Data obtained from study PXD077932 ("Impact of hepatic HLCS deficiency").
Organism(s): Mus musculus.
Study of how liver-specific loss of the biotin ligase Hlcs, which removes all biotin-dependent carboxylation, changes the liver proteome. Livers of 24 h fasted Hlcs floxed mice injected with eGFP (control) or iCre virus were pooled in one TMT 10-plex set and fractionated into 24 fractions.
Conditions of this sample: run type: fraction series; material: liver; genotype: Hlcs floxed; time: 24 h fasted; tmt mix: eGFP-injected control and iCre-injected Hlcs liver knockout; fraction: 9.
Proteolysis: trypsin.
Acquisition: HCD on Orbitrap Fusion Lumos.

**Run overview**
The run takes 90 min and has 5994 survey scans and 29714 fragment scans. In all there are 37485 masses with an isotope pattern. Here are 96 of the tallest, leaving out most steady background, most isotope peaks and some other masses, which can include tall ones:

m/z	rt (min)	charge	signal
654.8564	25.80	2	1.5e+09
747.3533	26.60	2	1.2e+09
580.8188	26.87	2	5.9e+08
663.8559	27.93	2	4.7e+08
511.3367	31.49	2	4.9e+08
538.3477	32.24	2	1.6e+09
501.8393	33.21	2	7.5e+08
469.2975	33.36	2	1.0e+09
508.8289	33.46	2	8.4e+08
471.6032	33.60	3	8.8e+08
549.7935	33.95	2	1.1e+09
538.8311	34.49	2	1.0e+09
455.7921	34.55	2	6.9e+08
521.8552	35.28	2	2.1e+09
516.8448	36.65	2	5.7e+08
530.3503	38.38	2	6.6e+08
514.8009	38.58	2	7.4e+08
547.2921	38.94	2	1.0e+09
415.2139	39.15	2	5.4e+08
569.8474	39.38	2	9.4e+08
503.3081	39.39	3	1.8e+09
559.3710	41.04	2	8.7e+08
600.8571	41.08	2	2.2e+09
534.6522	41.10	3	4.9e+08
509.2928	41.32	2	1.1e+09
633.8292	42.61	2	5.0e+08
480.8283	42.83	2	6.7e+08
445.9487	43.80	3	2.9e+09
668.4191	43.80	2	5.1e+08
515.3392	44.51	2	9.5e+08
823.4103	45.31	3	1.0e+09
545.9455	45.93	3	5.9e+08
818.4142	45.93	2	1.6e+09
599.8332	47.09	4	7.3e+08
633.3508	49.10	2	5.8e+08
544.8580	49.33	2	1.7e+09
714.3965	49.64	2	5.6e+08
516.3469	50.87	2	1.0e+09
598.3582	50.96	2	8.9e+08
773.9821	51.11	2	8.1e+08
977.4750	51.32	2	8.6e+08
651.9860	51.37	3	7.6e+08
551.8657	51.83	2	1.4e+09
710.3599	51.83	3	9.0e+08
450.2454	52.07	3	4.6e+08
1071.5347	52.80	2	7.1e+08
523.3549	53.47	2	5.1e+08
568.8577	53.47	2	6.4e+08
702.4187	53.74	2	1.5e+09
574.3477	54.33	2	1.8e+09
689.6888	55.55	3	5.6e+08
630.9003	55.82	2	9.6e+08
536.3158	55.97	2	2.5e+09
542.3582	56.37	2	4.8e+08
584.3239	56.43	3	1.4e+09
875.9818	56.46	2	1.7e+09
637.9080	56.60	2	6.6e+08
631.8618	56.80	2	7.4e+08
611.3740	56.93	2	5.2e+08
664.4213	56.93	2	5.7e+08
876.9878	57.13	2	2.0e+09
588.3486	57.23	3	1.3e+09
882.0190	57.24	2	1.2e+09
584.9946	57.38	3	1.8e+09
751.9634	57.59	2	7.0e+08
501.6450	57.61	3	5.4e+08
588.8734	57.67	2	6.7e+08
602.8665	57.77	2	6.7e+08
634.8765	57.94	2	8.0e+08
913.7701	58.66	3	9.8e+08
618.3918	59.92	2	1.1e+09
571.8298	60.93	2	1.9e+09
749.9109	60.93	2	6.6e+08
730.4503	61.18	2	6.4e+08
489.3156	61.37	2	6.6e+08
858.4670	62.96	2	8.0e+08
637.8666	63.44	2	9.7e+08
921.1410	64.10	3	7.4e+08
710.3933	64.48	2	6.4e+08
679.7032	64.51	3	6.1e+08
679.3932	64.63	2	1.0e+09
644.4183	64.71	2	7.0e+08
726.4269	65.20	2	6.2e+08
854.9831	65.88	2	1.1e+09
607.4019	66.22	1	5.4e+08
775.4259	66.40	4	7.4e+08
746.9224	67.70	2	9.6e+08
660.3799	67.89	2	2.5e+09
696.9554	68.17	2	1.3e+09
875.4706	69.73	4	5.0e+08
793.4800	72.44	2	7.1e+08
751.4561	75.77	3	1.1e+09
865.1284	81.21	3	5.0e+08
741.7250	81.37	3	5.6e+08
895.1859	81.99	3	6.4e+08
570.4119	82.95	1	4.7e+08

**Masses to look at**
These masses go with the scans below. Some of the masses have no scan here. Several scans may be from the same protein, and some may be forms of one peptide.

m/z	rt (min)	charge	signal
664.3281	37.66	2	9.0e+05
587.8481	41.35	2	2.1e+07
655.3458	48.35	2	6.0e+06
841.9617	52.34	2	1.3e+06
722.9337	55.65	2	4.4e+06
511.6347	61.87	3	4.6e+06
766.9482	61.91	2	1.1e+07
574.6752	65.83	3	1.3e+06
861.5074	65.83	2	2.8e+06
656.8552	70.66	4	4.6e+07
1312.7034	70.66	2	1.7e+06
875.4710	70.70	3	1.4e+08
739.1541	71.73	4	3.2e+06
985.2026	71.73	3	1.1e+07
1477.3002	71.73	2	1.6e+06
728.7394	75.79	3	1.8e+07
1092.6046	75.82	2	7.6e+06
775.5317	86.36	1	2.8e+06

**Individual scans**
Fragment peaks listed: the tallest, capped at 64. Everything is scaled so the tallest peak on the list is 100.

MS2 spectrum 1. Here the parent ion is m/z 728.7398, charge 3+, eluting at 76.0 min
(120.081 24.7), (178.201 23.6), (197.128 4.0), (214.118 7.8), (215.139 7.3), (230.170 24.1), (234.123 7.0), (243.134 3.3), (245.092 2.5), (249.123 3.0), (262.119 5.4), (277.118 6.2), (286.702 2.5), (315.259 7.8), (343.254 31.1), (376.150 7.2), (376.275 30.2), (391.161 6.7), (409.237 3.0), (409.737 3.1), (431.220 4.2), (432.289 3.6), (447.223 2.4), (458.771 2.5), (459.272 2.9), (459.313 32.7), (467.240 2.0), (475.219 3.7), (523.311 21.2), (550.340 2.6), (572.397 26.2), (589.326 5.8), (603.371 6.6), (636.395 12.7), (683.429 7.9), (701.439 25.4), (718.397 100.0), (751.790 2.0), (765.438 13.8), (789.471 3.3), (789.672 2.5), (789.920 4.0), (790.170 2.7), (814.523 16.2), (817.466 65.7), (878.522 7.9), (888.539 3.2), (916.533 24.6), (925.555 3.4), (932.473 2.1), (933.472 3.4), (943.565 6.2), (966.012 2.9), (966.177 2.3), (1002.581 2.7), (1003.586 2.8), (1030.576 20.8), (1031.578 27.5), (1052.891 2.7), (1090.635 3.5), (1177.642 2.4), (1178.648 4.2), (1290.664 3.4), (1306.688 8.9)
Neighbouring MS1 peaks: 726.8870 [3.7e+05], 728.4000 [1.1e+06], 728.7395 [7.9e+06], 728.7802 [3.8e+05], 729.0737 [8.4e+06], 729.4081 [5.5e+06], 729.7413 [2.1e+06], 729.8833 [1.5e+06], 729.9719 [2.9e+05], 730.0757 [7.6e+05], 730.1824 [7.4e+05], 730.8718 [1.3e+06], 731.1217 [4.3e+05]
Peptide call: [TMT6plex]-LPYDVVNFEIELM[Oxidation]K[TMT6plex]
P(correct): 0.99
Peak annotations: y1 376.275, y2 523.311, y3 636.395, y4 765.438, y5 878.522, b1 343.254, b3 603.371, b4 718.397, b5 817.466, b6 916.533, b7 1030.576, b8 1177.642, b9 1306.688, y2-CH4SO 459.313, y3-CH4SO 572.397, y4-CH4SO 701.439, y5-CH4SO 814.523, y6-CH4SO 943.565, y7-CH4SO 1090.635, a1 315.259, a5 789.471, a6 888.539, a7 1002.581, internal-VN 214.118, internal-EI-CO 215.139, internal-NF-CO 234.123, internal-EI 243.134, internal-FE-CO 249.123, internal-NF 262.119, internal-FE 277.118, internal-PYD 376.150, internal-NFE 391.161, internal-PYDV 475.219, imm. F 120.081, intact tag 230.170, a7 iso1 1003.586

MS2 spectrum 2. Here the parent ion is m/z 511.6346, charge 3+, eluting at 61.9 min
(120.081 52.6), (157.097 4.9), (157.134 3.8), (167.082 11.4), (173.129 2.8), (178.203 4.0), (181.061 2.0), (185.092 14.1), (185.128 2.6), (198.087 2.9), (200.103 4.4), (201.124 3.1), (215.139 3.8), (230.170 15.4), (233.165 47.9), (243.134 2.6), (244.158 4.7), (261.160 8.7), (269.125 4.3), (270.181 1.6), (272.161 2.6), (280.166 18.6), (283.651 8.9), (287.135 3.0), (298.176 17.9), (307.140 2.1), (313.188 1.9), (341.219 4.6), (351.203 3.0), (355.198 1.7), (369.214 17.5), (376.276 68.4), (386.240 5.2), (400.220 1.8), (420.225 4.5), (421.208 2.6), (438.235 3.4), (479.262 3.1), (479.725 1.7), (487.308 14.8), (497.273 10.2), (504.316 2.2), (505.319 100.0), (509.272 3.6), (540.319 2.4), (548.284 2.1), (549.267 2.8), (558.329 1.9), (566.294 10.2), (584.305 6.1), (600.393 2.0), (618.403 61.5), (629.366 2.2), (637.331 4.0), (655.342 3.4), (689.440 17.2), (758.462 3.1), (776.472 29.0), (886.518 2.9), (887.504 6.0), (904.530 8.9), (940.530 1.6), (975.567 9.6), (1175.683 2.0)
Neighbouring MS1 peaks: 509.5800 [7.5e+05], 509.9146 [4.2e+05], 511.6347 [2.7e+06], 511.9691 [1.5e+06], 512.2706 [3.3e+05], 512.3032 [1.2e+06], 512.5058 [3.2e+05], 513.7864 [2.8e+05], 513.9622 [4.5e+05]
Peptide call: FLPSLAQSALEK[TMT6plex]
P(correct): 0.99
Peak annotations: y1 376.276, y2 505.319, y3 618.403, y4 689.440, y5 776.472, y6 904.530, y7 975.567, y9 1175.683, b2 261.160, b5 558.329, b6 629.366, y2-H2O 487.308, y2-H2O^2 244.158, y3-H2O 600.393, y5-H2O 758.462, y6-H2O 886.518, y6-NH3 887.504, b5-H2O 540.319, a2 233.165, internal-PS-CO 157.097, internal-LA-CO 157.134, internal-PS-H2O 167.082, internal-SL-CO 173.129, internal-PS 185.092, internal-LA 185.128, internal-AQ 200.103, internal-SL 201.124, internal-LE-CO 215.139, internal-LE 243.134, internal-AQS-H2O 269.125, internal-SLA 272.161, internal-LPS-H2O 280.166, internal-AQS 287.135, internal-LPS 298.176, internal-LAQ 313.188, internal-PSLA 369.214, internal-SLAQ 400.220, internal-PSLAQ 497.273, internal-PSLAQS 584.305, imm. F 120.081, intact tag 230.170

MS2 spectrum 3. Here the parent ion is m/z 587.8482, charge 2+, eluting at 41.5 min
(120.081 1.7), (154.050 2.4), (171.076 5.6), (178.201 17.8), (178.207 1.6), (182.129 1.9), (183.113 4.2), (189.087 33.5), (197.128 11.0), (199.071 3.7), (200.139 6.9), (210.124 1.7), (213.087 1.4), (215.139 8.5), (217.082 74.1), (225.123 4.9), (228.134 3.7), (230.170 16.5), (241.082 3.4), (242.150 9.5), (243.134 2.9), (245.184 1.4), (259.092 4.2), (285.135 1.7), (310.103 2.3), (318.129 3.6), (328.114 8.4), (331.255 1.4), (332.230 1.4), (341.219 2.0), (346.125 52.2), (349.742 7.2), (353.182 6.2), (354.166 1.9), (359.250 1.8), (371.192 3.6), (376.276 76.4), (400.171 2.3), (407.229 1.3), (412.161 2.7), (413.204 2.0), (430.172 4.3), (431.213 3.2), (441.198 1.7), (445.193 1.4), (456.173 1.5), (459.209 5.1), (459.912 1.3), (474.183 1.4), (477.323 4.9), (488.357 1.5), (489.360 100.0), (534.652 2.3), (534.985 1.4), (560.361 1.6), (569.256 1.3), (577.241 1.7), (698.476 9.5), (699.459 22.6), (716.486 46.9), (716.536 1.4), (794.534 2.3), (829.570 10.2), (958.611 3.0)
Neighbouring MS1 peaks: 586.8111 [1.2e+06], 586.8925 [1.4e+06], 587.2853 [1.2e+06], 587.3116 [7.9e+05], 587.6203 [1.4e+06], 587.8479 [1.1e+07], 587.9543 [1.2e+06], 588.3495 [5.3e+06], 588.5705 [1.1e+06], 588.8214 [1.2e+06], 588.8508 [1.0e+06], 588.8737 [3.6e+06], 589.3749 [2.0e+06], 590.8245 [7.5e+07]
Peptide call: SEEIQVIK[TMT6plex]
P(correct): 0.98
Peak annotations: y1 376.276, y2 489.360, y4 716.486, y5 829.570, y6 958.611, b2 217.082, b3 346.125, b4 459.209, y1-NH3 359.250, y4-H2O 698.476, y4-NH3 699.459, b2-H2O 199.071, b3-H2O 328.114, b4-H2O 441.198, b5-H2O 569.256, a2 189.087, a3 318.129, a4 431.213, internal-QV-CO 200.139, internal-EI-CO 215.139, internal-EI-H2O 225.123, internal-QV 228.134, internal-EE-H2O 241.082, internal-IQ 242.150, internal-EI 243.134, internal-EE 259.092, internal-IQV 341.219, internal-EIQ-H2O 353.182, internal-EIQ 371.192, intact tag 230.170

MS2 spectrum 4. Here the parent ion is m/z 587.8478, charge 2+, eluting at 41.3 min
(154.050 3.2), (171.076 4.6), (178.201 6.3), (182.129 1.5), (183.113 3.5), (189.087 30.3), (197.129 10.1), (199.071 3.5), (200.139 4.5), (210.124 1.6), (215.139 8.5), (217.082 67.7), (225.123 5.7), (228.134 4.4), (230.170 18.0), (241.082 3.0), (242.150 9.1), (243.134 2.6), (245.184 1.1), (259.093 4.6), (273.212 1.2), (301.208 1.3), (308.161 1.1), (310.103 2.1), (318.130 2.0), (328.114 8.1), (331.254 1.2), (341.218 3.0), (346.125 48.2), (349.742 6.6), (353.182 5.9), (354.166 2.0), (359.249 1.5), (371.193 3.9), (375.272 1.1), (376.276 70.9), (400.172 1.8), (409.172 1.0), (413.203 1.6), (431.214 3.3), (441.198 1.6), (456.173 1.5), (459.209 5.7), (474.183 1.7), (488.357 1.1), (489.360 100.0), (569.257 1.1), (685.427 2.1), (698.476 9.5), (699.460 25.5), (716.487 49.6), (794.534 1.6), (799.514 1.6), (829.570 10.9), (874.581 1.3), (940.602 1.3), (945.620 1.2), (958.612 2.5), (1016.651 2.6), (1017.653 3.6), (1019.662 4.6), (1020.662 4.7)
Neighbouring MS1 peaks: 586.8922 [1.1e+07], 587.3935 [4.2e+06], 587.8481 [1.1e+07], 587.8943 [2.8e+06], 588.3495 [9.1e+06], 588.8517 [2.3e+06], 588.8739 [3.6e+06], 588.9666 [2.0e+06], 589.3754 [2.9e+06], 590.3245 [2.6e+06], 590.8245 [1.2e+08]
Same precursor as scan 3 and at about the same time. The peaks in common include scan 3's b2, b3, b4, y1, y2, y4, y5 and y6.
Peptide call: SEEIQVIK[TMT6plex]
P(correct): 0.98
Peak annotations: y1 376.276, y2 489.360, y4 716.487, y5 829.570, y6 958.612, b2 217.082, b3 346.125, b4 459.209, y1-NH3 359.249, y4-H2O 698.476, y4-NH3 699.460, y6-H2O 940.602, b2-H2O 199.071, b3-H2O 328.114, b4-H2O 441.198, b5-H2O 569.257, a2 189.087, a3 318.130, a4 431.214, internal-QV-CO 200.139, internal-EI-CO 215.139, internal-EI-H2O 225.123, internal-QV 228.134, internal-EE-H2O 241.082, internal-IQ 242.150, internal-EI 243.134, internal-EE 259.093, internal-IQV 341.218, internal-EIQ-H2O 353.182, internal-EIQ 371.193, intact tag 230.170

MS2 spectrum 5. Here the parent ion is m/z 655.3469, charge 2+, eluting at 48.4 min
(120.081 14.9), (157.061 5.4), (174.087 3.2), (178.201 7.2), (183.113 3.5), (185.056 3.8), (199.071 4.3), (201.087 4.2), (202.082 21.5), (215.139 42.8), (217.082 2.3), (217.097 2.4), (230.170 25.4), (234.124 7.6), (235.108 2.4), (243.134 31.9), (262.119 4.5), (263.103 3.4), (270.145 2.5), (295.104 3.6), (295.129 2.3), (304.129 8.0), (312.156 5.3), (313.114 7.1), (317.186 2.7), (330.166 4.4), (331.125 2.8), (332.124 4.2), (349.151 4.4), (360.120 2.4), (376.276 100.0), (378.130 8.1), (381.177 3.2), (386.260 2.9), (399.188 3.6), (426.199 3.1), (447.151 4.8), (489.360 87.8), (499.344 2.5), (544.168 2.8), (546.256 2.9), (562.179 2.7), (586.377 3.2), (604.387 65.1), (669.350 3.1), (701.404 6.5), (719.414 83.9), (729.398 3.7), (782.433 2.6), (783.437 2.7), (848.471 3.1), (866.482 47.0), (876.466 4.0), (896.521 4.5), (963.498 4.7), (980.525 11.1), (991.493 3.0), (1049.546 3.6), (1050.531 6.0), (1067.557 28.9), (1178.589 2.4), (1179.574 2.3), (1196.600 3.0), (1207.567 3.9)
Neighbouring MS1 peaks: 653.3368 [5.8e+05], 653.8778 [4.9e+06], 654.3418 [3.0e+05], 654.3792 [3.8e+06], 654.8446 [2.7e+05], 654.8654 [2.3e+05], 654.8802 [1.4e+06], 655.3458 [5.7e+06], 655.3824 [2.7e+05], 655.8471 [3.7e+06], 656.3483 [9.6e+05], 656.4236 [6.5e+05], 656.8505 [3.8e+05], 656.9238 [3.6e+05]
Peptide call: LESNFDDIK[TMT6plex]
P(correct): 0.99
Peak annotations: y1 376.276, y2 489.360, y3 604.387, y4 719.414, y5 866.482, y6 980.525, y7 1067.557, y8 1196.600, b2 243.134, b3 330.166, y3-H2O 586.377, y4-H2O 701.404, y5-H2O 848.471, y6-NH3 963.498, y7-H2O 1049.546, y7-NH3 1050.531, y8-H2O 1178.589, y8-NH3 1179.574, b3-H2O 312.156, b4-H2O 426.199, a2 215.139, internal-SN-CO 174.087, internal-ES-H2O 199.071, internal-SN 202.082, internal-ES 217.082, internal-NF-CO 234.124, internal-FD-CO 235.108, internal-NF 262.119, internal-FD 263.103, internal-ESN-H2O 313.114, internal-ESN 331.125, internal-SNF 349.151, internal-FDD 378.130, imm. F 120.081, intact tag 230.170

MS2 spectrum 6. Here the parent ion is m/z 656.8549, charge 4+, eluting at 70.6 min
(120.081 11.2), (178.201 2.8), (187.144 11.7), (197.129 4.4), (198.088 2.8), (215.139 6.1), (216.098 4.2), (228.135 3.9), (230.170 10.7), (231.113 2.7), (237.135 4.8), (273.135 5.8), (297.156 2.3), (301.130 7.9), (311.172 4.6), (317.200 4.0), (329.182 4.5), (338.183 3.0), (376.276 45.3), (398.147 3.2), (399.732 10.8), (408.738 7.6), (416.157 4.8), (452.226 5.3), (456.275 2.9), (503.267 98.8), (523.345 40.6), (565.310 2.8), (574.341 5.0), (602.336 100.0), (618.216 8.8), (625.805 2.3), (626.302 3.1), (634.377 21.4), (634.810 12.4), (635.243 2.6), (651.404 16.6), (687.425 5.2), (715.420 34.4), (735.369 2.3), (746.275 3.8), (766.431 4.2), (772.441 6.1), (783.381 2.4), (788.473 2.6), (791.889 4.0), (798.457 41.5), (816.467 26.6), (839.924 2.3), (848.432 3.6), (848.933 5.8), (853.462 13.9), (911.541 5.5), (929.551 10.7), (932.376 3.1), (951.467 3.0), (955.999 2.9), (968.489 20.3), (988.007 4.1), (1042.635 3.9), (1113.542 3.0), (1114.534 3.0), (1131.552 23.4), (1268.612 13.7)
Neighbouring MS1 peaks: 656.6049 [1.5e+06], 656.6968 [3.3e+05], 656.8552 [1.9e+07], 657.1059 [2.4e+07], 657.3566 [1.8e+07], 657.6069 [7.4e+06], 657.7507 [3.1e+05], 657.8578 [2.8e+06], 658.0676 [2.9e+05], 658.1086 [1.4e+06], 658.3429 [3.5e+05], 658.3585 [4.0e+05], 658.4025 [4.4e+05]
Peptide call: [TMT6plex]-GTDVITLLNTVHYDSDQFK[TMT6plex]
P(correct): 0.99
Peak annotations: y1 376.276, y2 523.345, y3 651.404, y4 766.431, y5 853.462, y6 968.489, y7 1131.552, y8 1268.612, y8^2 634.810, y11^2 791.889, y12^2 848.432, b3 503.267, b4 602.336, b5 715.420, b6 816.467, b7 929.551, b8 1042.635, y3-NH3 634.377, y6-NH3 951.467, y7-H2O 1113.542, y7-NH3 1114.534, y8-H2O^2 625.805, y8-NH3^2 626.302, y11-NH3^2 783.381, y12-NH3^2 839.924, b6-H2O 798.457, b7-H2O 911.541, a4 574.341, a5 687.425, a6 788.473, internal-IT-CO 187.144, internal-IT-H2O 197.129, internal-NT-H2O 198.088, internal-IT 215.139, internal-NT 216.098, internal-LN 228.135, internal-VH 237.135, internal-HY-CO 273.135, internal-HY 301.130, internal-LNT-H2O 311.172, internal-LNT 329.182, internal-TVH 338.183, internal-HYD 416.157, internal-NTVH 452.226, imm. F 120.081, intact tag 230.170, y12^2 iso1 848.933

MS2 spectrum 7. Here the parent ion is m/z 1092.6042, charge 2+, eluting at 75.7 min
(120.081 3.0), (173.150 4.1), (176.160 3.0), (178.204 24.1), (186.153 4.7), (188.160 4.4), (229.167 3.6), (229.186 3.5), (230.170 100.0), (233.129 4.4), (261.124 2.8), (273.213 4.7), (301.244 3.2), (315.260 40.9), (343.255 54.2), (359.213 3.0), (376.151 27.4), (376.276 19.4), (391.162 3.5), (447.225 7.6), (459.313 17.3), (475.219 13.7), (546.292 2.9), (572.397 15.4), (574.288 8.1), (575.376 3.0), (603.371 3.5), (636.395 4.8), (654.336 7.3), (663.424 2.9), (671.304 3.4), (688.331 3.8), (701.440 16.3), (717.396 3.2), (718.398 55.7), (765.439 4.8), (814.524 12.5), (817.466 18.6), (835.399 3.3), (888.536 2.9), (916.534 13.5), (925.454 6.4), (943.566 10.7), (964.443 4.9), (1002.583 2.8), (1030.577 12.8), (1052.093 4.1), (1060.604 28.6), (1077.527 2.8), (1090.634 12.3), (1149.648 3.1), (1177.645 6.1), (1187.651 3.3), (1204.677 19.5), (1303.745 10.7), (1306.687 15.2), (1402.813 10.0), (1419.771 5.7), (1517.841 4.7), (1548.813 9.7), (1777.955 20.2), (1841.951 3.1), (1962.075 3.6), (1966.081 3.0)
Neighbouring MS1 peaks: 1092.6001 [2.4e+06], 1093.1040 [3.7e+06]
Same neutral mass as scan 1, at another charge and at about the same time. Shared peaks include scan 1's b5, b6, b7, b8, b9, y1, y3 and y4.
Peptide call: [TMT6plex]-LPYDVVNFEIELM[Oxidation]K[TMT6plex]
P(correct): 0.99
Peak annotations: y1 376.276, y3 636.395, y4 765.439, y13 1841.951, b1 343.255, b3 603.371, b4 718.398, b5 817.466, b6 916.534, b7 1030.577, b8 1177.645, b9 1306.687, b10 1419.771, b11 1548.813, y2-CH4SO 459.313, y3-CH4SO 572.397, y4-CH4SO 701.440, y5-CH4SO 814.524, y6-CH4SO 943.566, y7-CH4SO 1090.634, y8-CH4SO 1204.677, y9-CH4SO 1303.745, y10-CH4SO 1402.813, y11-CH4SO 1517.841, y13-CH4SO 1777.955, a1 315.260, a3 575.376, a6 888.536, a7 1002.583, a8 1149.648, prec-CH4SO^2 1060.604, internal-PYD 376.151, internal-NFE 391.162, internal-PYDV 475.219, internal-PYDVV 574.288, internal-PYDVVN 688.331, imm. F 120.081, intact tag 230.170

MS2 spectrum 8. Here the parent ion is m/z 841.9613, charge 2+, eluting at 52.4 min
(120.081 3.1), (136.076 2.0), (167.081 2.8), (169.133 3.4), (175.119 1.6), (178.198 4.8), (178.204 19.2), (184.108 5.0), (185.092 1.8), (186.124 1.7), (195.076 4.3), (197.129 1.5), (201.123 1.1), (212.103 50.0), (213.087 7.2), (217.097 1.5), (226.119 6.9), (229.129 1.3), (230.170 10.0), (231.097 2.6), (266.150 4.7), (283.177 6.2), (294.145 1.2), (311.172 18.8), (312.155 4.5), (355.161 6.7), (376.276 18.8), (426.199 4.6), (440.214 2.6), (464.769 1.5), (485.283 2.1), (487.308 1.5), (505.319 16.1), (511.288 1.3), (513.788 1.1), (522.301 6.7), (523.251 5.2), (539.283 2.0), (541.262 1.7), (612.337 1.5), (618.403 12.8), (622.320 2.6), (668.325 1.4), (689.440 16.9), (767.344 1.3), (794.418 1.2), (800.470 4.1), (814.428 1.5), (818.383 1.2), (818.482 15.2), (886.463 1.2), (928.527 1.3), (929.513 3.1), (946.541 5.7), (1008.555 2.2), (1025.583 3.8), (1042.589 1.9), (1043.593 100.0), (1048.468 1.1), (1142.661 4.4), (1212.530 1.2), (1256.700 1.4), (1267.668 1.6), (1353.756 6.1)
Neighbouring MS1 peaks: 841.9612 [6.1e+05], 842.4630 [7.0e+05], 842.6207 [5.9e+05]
Peptide call: ETVPNVPQEALEK[TMT6plex]
P(correct): 0.99
Peak annotations: y1 376.276, y2 505.319, y3 618.403, y4 689.440, y5 818.482, y6 946.541, y7 1043.593, y7^2 522.301, y8 1142.661, y9 1256.700, y10 1353.756, b2 231.097, b5 541.262, y2-H2O 487.308, y5-H2O 800.470, y6-H2O 928.527, y6-NH3 929.513, y6-H2O^2 464.769, y7-H2O 1025.583, y7-NH3^2 513.788, b2-H2O 213.087, b3-H2O 312.155, b5-H2O 523.251, b6-H2O 622.320, internal-VP-CO 169.133, internal-PN-CO 184.108, internal-VP 197.129, internal-TV 201.123, internal-PN 212.103, internal-PQ 226.119, internal-VPN 311.172, internal-PQE 355.161, internal-PQEA 426.199, internal-PQEAL 539.283, internal-PQEALE 668.325, intact tag 230.170

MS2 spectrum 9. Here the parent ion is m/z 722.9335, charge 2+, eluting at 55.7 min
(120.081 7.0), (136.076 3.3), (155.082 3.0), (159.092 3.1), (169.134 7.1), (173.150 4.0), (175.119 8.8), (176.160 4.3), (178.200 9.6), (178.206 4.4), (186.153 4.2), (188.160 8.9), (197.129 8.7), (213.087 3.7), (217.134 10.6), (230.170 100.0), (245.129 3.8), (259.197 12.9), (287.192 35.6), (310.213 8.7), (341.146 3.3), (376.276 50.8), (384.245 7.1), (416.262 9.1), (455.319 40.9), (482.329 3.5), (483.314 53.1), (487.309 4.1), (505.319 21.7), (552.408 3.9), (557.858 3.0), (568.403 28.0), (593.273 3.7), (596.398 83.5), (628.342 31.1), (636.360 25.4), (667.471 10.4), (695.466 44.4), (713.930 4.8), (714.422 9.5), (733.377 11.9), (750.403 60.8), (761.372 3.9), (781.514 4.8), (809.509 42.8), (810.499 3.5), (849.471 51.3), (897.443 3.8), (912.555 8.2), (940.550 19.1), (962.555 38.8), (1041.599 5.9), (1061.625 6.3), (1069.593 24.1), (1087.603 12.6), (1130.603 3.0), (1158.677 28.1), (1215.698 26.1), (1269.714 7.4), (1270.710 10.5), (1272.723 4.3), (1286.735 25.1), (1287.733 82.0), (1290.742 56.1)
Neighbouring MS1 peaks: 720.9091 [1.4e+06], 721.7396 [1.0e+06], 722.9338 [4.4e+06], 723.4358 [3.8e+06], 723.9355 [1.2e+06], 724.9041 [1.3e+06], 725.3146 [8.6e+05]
Peptide call: [TMT6plex]-GPVLVNMEK[TMT6plex]
P(correct): 0.99
Peak annotations: y1 376.276, y2 505.319, y3 636.360, y4 750.403, y5 849.471, y6 962.555, y7 1061.625, y8 1158.677, b1 287.192, b2 384.245, b3 483.314, b4 596.398, b5 695.466, b6 809.509, b7 940.550, b8 1069.593, y2-H2O 487.309, y4-NH3 733.377, a1 259.197, a3 455.319, a4 568.403, a5 667.471, a6 781.514, a7 912.555, a8 1041.599, prec-H2O^2 713.930, prec-NH3^2 714.422, internal-PV-CO 169.134, internal-PV 197.129, internal-PVL 310.213, intact tag 230.170

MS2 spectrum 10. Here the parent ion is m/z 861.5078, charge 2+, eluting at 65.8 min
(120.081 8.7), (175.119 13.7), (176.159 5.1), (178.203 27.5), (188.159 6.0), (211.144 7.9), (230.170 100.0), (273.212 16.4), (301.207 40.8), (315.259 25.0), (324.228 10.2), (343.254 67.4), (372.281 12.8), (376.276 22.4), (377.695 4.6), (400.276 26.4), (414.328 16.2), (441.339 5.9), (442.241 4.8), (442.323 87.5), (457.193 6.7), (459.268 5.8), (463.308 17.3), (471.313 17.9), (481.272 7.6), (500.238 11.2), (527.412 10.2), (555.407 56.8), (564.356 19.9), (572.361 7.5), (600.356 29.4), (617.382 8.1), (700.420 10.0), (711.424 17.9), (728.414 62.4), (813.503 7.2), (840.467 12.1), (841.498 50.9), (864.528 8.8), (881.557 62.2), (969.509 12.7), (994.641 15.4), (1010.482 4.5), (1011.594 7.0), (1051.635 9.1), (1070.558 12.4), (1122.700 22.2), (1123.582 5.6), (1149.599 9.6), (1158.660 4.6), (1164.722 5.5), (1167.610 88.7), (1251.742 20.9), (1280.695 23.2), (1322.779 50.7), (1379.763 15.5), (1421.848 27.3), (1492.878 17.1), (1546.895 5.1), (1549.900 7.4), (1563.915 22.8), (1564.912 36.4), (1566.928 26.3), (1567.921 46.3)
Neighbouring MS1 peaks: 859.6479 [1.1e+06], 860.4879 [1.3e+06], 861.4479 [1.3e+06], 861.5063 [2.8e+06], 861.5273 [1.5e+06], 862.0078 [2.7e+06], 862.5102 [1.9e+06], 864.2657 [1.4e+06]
Peptide call: [TMT6plex]-LVLPTEEFTSK[TMT6plex]
P(correct): 0.99
Peak annotations: y1 376.276, y2 463.308, y3 564.356, y4 711.424, y5 840.467, y6 969.509, y7 1070.558, y8 1167.610, y9 1280.695, y10 1379.763, b1 343.254, b2 442.323, b3 555.407, b7 1011.594, b8 1158.660, y8-H2O 1149.599, a1 315.259, a2 414.328, a3 527.412, internal-PTEE 457.193, imm. F 120.081, intact tag 230.170

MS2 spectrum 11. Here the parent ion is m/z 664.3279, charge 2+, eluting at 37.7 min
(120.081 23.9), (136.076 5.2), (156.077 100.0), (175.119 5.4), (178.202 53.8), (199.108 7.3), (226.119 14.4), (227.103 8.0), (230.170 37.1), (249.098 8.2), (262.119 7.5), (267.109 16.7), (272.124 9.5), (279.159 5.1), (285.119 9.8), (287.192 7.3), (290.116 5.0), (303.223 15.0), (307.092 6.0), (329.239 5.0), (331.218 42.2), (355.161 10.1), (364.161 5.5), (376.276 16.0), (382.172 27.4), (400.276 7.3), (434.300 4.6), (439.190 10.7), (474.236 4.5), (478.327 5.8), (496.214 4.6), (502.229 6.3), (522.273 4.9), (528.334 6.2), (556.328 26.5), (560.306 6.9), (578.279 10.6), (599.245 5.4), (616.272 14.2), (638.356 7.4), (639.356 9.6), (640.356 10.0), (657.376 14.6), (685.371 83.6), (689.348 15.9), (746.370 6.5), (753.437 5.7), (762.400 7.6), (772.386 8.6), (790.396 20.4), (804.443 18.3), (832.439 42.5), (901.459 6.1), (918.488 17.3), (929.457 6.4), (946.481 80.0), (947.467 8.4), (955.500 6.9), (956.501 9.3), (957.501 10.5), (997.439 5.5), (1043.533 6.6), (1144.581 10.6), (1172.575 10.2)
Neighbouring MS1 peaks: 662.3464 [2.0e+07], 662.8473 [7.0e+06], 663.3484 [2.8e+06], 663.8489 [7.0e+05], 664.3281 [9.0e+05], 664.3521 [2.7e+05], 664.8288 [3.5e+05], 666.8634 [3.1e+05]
Peptide call: [TMT6plex]-TPQEFNPEH
P(correct): 0.99
Peak annotations: y1 156.077, y2 285.119, y3 382.172, y4 496.214, y8 997.439, b1 331.218, b3 556.328, b4 685.371, b5 832.439, b6 946.481, b7 1043.533, b8 1172.575, y2-H2O 267.109, y3-H2O 364.161, b6-NH3 929.457, a1 303.223, a2 400.276, a3 528.334, a4 657.376, a5 804.443, a6 918.488, a8 1144.581, internal-PE-CO 199.108, internal-PQ 226.119, internal-PE 227.103, internal-FN 262.119, internal-PQE 355.161, internal-PQEF 502.229, internal-PQEFN 616.272, imm. F 120.081, intact tag 230.170

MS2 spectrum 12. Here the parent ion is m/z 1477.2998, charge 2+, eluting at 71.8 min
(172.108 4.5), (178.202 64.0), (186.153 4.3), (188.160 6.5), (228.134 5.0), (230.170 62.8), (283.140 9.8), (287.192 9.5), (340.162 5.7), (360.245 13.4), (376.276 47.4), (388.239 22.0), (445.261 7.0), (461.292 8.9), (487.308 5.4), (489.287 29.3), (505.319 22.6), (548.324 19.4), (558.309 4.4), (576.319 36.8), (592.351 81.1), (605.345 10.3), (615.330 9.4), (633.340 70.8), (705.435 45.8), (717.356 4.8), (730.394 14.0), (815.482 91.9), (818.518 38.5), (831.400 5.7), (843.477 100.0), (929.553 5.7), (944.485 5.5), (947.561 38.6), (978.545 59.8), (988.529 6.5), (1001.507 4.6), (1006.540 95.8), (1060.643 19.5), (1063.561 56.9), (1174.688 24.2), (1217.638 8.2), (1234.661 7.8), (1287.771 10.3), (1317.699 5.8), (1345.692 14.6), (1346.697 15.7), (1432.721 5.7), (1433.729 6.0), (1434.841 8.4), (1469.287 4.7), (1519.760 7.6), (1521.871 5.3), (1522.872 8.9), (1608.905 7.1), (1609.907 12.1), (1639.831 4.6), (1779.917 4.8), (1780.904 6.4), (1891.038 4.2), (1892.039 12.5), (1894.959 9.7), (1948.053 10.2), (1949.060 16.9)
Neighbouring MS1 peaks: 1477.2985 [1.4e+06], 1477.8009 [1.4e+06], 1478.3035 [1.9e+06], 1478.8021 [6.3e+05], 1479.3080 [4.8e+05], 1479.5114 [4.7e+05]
Peptide call: [TMT6plex]-GTTSGPLYGPGQSSFLNIELISEK[TMT6plex]
P(correct): 0.99
Peak annotations: y1 376.276, y2 505.319, y3 592.351, y4 705.435, y5 818.518, y6 947.561, y7 1060.643, y8 1174.688, y9 1287.771, y10 1434.841, y11 1521.871, y12 1608.905, y15 1891.038, y16 1948.053, b1 287.192, b2 388.239, b3 489.287, b4 576.319, b5 633.340, b6 730.394, b7 843.477, b8 1006.540, b9 1063.561, b11 1217.638, b12 1345.692, b13 1432.721, b14 1519.760, b16 1779.917, y2-H2O 487.308, y6-H2O 929.553, b4-H2O 558.309, b5-H2O 615.330, b8-H2O 988.529, a2 360.245, a3 461.292, a4 548.324, a5 605.345, a7 815.482, a8 978.545, a12 1317.699, internal-LN 228.134, internal-PGQ 283.140, internal-GPGQ 340.162, intact tag 230.170, b12 iso1 1346.697, b13 iso1 1433.729, y11 iso1 1522.872, y12 iso1 1609.907, y16 iso1 1949.060

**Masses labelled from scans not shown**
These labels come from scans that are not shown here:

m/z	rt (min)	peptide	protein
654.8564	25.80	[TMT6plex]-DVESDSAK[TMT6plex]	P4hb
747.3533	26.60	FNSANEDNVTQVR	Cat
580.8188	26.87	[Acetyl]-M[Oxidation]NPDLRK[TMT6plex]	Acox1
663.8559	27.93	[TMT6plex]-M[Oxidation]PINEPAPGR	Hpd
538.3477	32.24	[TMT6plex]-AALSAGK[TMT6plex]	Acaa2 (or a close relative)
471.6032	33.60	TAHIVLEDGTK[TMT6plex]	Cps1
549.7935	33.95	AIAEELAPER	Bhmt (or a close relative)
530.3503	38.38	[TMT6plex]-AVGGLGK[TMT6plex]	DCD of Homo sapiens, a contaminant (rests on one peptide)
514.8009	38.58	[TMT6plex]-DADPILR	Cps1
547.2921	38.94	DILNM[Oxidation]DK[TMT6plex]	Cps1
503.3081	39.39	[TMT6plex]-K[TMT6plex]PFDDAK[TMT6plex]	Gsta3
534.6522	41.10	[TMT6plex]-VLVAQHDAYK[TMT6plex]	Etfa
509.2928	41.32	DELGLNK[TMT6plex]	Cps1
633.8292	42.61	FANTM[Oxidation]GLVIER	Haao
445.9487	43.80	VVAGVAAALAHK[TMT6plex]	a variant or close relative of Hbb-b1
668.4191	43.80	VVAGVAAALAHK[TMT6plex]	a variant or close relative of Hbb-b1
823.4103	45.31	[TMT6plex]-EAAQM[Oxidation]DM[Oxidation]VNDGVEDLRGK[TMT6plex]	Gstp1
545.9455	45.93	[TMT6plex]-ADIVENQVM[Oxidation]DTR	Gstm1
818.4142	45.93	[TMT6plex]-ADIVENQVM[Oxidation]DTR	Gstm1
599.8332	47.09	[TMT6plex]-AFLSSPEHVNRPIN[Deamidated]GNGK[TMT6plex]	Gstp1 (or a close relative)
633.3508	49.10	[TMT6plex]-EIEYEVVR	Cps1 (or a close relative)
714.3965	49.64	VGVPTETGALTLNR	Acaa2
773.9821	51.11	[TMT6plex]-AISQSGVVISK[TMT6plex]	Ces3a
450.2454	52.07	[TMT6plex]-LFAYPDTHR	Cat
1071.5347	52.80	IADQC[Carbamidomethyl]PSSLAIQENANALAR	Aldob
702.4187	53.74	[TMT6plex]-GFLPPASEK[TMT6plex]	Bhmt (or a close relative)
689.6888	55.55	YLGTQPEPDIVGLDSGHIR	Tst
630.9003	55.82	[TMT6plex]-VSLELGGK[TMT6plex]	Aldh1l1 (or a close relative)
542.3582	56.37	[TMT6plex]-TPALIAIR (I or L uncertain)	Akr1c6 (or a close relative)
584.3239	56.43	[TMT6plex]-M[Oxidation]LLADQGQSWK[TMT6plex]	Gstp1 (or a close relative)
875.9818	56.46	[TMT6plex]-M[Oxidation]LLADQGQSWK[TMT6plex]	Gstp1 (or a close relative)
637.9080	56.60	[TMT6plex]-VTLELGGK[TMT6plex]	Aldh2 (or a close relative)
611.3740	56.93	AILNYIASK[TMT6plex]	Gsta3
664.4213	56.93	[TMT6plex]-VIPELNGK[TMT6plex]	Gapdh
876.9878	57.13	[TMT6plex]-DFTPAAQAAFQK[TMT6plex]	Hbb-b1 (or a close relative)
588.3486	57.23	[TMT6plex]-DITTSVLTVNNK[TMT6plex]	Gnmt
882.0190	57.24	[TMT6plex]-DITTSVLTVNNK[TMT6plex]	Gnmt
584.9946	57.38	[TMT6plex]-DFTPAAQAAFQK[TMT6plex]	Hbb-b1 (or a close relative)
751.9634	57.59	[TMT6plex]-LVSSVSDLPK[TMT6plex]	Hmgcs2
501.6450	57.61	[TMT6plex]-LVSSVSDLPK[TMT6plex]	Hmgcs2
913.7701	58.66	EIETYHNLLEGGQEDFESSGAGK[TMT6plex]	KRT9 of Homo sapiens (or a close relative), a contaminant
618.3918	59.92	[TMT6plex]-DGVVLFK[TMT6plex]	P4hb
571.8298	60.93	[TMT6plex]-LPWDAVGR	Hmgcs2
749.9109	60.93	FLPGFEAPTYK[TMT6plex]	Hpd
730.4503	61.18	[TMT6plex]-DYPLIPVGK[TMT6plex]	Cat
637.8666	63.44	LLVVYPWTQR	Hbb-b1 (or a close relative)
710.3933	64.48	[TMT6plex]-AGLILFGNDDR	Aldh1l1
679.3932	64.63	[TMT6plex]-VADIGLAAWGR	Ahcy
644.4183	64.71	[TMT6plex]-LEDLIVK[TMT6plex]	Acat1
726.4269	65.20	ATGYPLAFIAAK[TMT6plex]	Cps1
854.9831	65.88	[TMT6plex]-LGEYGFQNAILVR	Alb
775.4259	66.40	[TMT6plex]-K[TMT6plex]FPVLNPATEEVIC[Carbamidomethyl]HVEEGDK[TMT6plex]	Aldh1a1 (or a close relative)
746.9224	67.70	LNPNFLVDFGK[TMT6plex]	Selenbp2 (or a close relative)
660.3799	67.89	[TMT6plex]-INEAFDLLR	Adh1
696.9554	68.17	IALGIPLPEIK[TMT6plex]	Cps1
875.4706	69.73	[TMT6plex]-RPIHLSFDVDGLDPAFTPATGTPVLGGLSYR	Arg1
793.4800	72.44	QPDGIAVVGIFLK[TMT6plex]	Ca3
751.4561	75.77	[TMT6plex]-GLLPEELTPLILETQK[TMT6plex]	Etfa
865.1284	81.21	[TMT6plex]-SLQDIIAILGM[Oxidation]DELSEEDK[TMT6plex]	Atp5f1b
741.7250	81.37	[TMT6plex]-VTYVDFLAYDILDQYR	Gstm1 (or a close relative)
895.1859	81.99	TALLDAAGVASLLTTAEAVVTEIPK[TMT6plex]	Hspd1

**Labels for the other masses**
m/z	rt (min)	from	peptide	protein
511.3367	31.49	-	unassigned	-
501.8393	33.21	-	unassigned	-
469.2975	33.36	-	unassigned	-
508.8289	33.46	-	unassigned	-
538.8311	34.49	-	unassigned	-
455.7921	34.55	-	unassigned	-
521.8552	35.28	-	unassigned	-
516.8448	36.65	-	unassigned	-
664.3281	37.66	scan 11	[TMT6plex]-TPQEFNPEH	Cyp2f2
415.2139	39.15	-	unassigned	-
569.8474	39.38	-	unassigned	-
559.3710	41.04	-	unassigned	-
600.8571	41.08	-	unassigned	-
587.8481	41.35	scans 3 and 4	SEEIQVIK[TMT6plex]	Vwa8
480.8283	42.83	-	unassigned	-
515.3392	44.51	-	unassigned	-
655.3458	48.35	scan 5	LESNFDDIK[TMT6plex]	Dpyd
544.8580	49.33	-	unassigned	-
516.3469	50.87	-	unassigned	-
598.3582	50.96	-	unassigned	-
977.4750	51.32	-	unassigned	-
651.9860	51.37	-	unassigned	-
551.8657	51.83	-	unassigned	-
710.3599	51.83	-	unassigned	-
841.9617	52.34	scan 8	ETVPNVPQEALEK[TMT6plex]	Vwa8
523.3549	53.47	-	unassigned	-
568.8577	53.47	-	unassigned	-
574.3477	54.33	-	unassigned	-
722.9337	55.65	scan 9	[TMT6plex]-GPVLVNMEK[TMT6plex]	Vwa8
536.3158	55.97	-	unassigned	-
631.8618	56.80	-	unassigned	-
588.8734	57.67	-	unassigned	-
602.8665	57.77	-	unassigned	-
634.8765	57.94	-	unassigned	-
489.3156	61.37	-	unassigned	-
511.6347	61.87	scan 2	FLPSLAQSALEK[TMT6plex]	Vwa8
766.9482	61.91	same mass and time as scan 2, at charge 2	FLPSLAQSALEK[TMT6plex]	Vwa8
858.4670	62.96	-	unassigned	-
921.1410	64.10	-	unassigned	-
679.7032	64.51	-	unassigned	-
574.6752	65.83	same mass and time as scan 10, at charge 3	[TMT6plex]-LVLPTEEFTSK[TMT6plex]	Vwa8
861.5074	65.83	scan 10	[TMT6plex]-LVLPTEEFTSK[TMT6plex]	Vwa8
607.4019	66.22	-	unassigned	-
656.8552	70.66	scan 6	[TMT6plex]-GTDVITLLNTVHYDSDQFK[TMT6plex]	Cyp2f2
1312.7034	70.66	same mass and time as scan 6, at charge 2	[TMT6plex]-GTDVITLLNTVHYDSDQFK[TMT6plex]	Cyp2f2
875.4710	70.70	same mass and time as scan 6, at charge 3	[TMT6plex]-GTDVITLLNTVHYDSDQFK[TMT6plex]	Cyp2f2
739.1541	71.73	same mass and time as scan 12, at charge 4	[TMT6plex]-GTTSGPLYGPGQSSFLNIELISEK[TMT6plex]	Dpyd
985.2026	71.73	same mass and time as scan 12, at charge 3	[TMT6plex]-GTTSGPLYGPGQSSFLNIELISEK[TMT6plex]	Dpyd
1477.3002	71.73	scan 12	[TMT6plex]-GTTSGPLYGPGQSSFLNIELISEK[TMT6plex]	Dpyd
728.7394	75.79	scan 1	[TMT6plex]-LPYDVVNFEIELM[Oxidation]K[TMT6plex]	Dpyd
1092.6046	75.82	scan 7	[TMT6plex]-LPYDVVNFEIELM[Oxidation]K[TMT6plex]	Dpyd
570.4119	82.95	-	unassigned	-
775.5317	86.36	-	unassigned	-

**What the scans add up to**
- Scans 1, 5, 7 and 12: 3 peptides of Dihydropyrimidine dehydrogenase [NADP(+)] (Dpyd, Q8CHR6). These scans cover residues 55-63, 236-249 and 593-616 of its 1025 residues.
- Scans 2, 3, 4, 8, 9 and 10: 5 peptides of von Willebrand factor A domain-containing protein 8 (Vwa8, Q8CC88). These scans cover residues 613-633, 688-699, 1075-1083 and 1204-1214 of its 1905 residues.
- Scans 6 and 11: 2 peptides of Cytochrome P450 2F2 (Cyp2f2, P33267). These scans cover residues 385-412 of its 491 residues.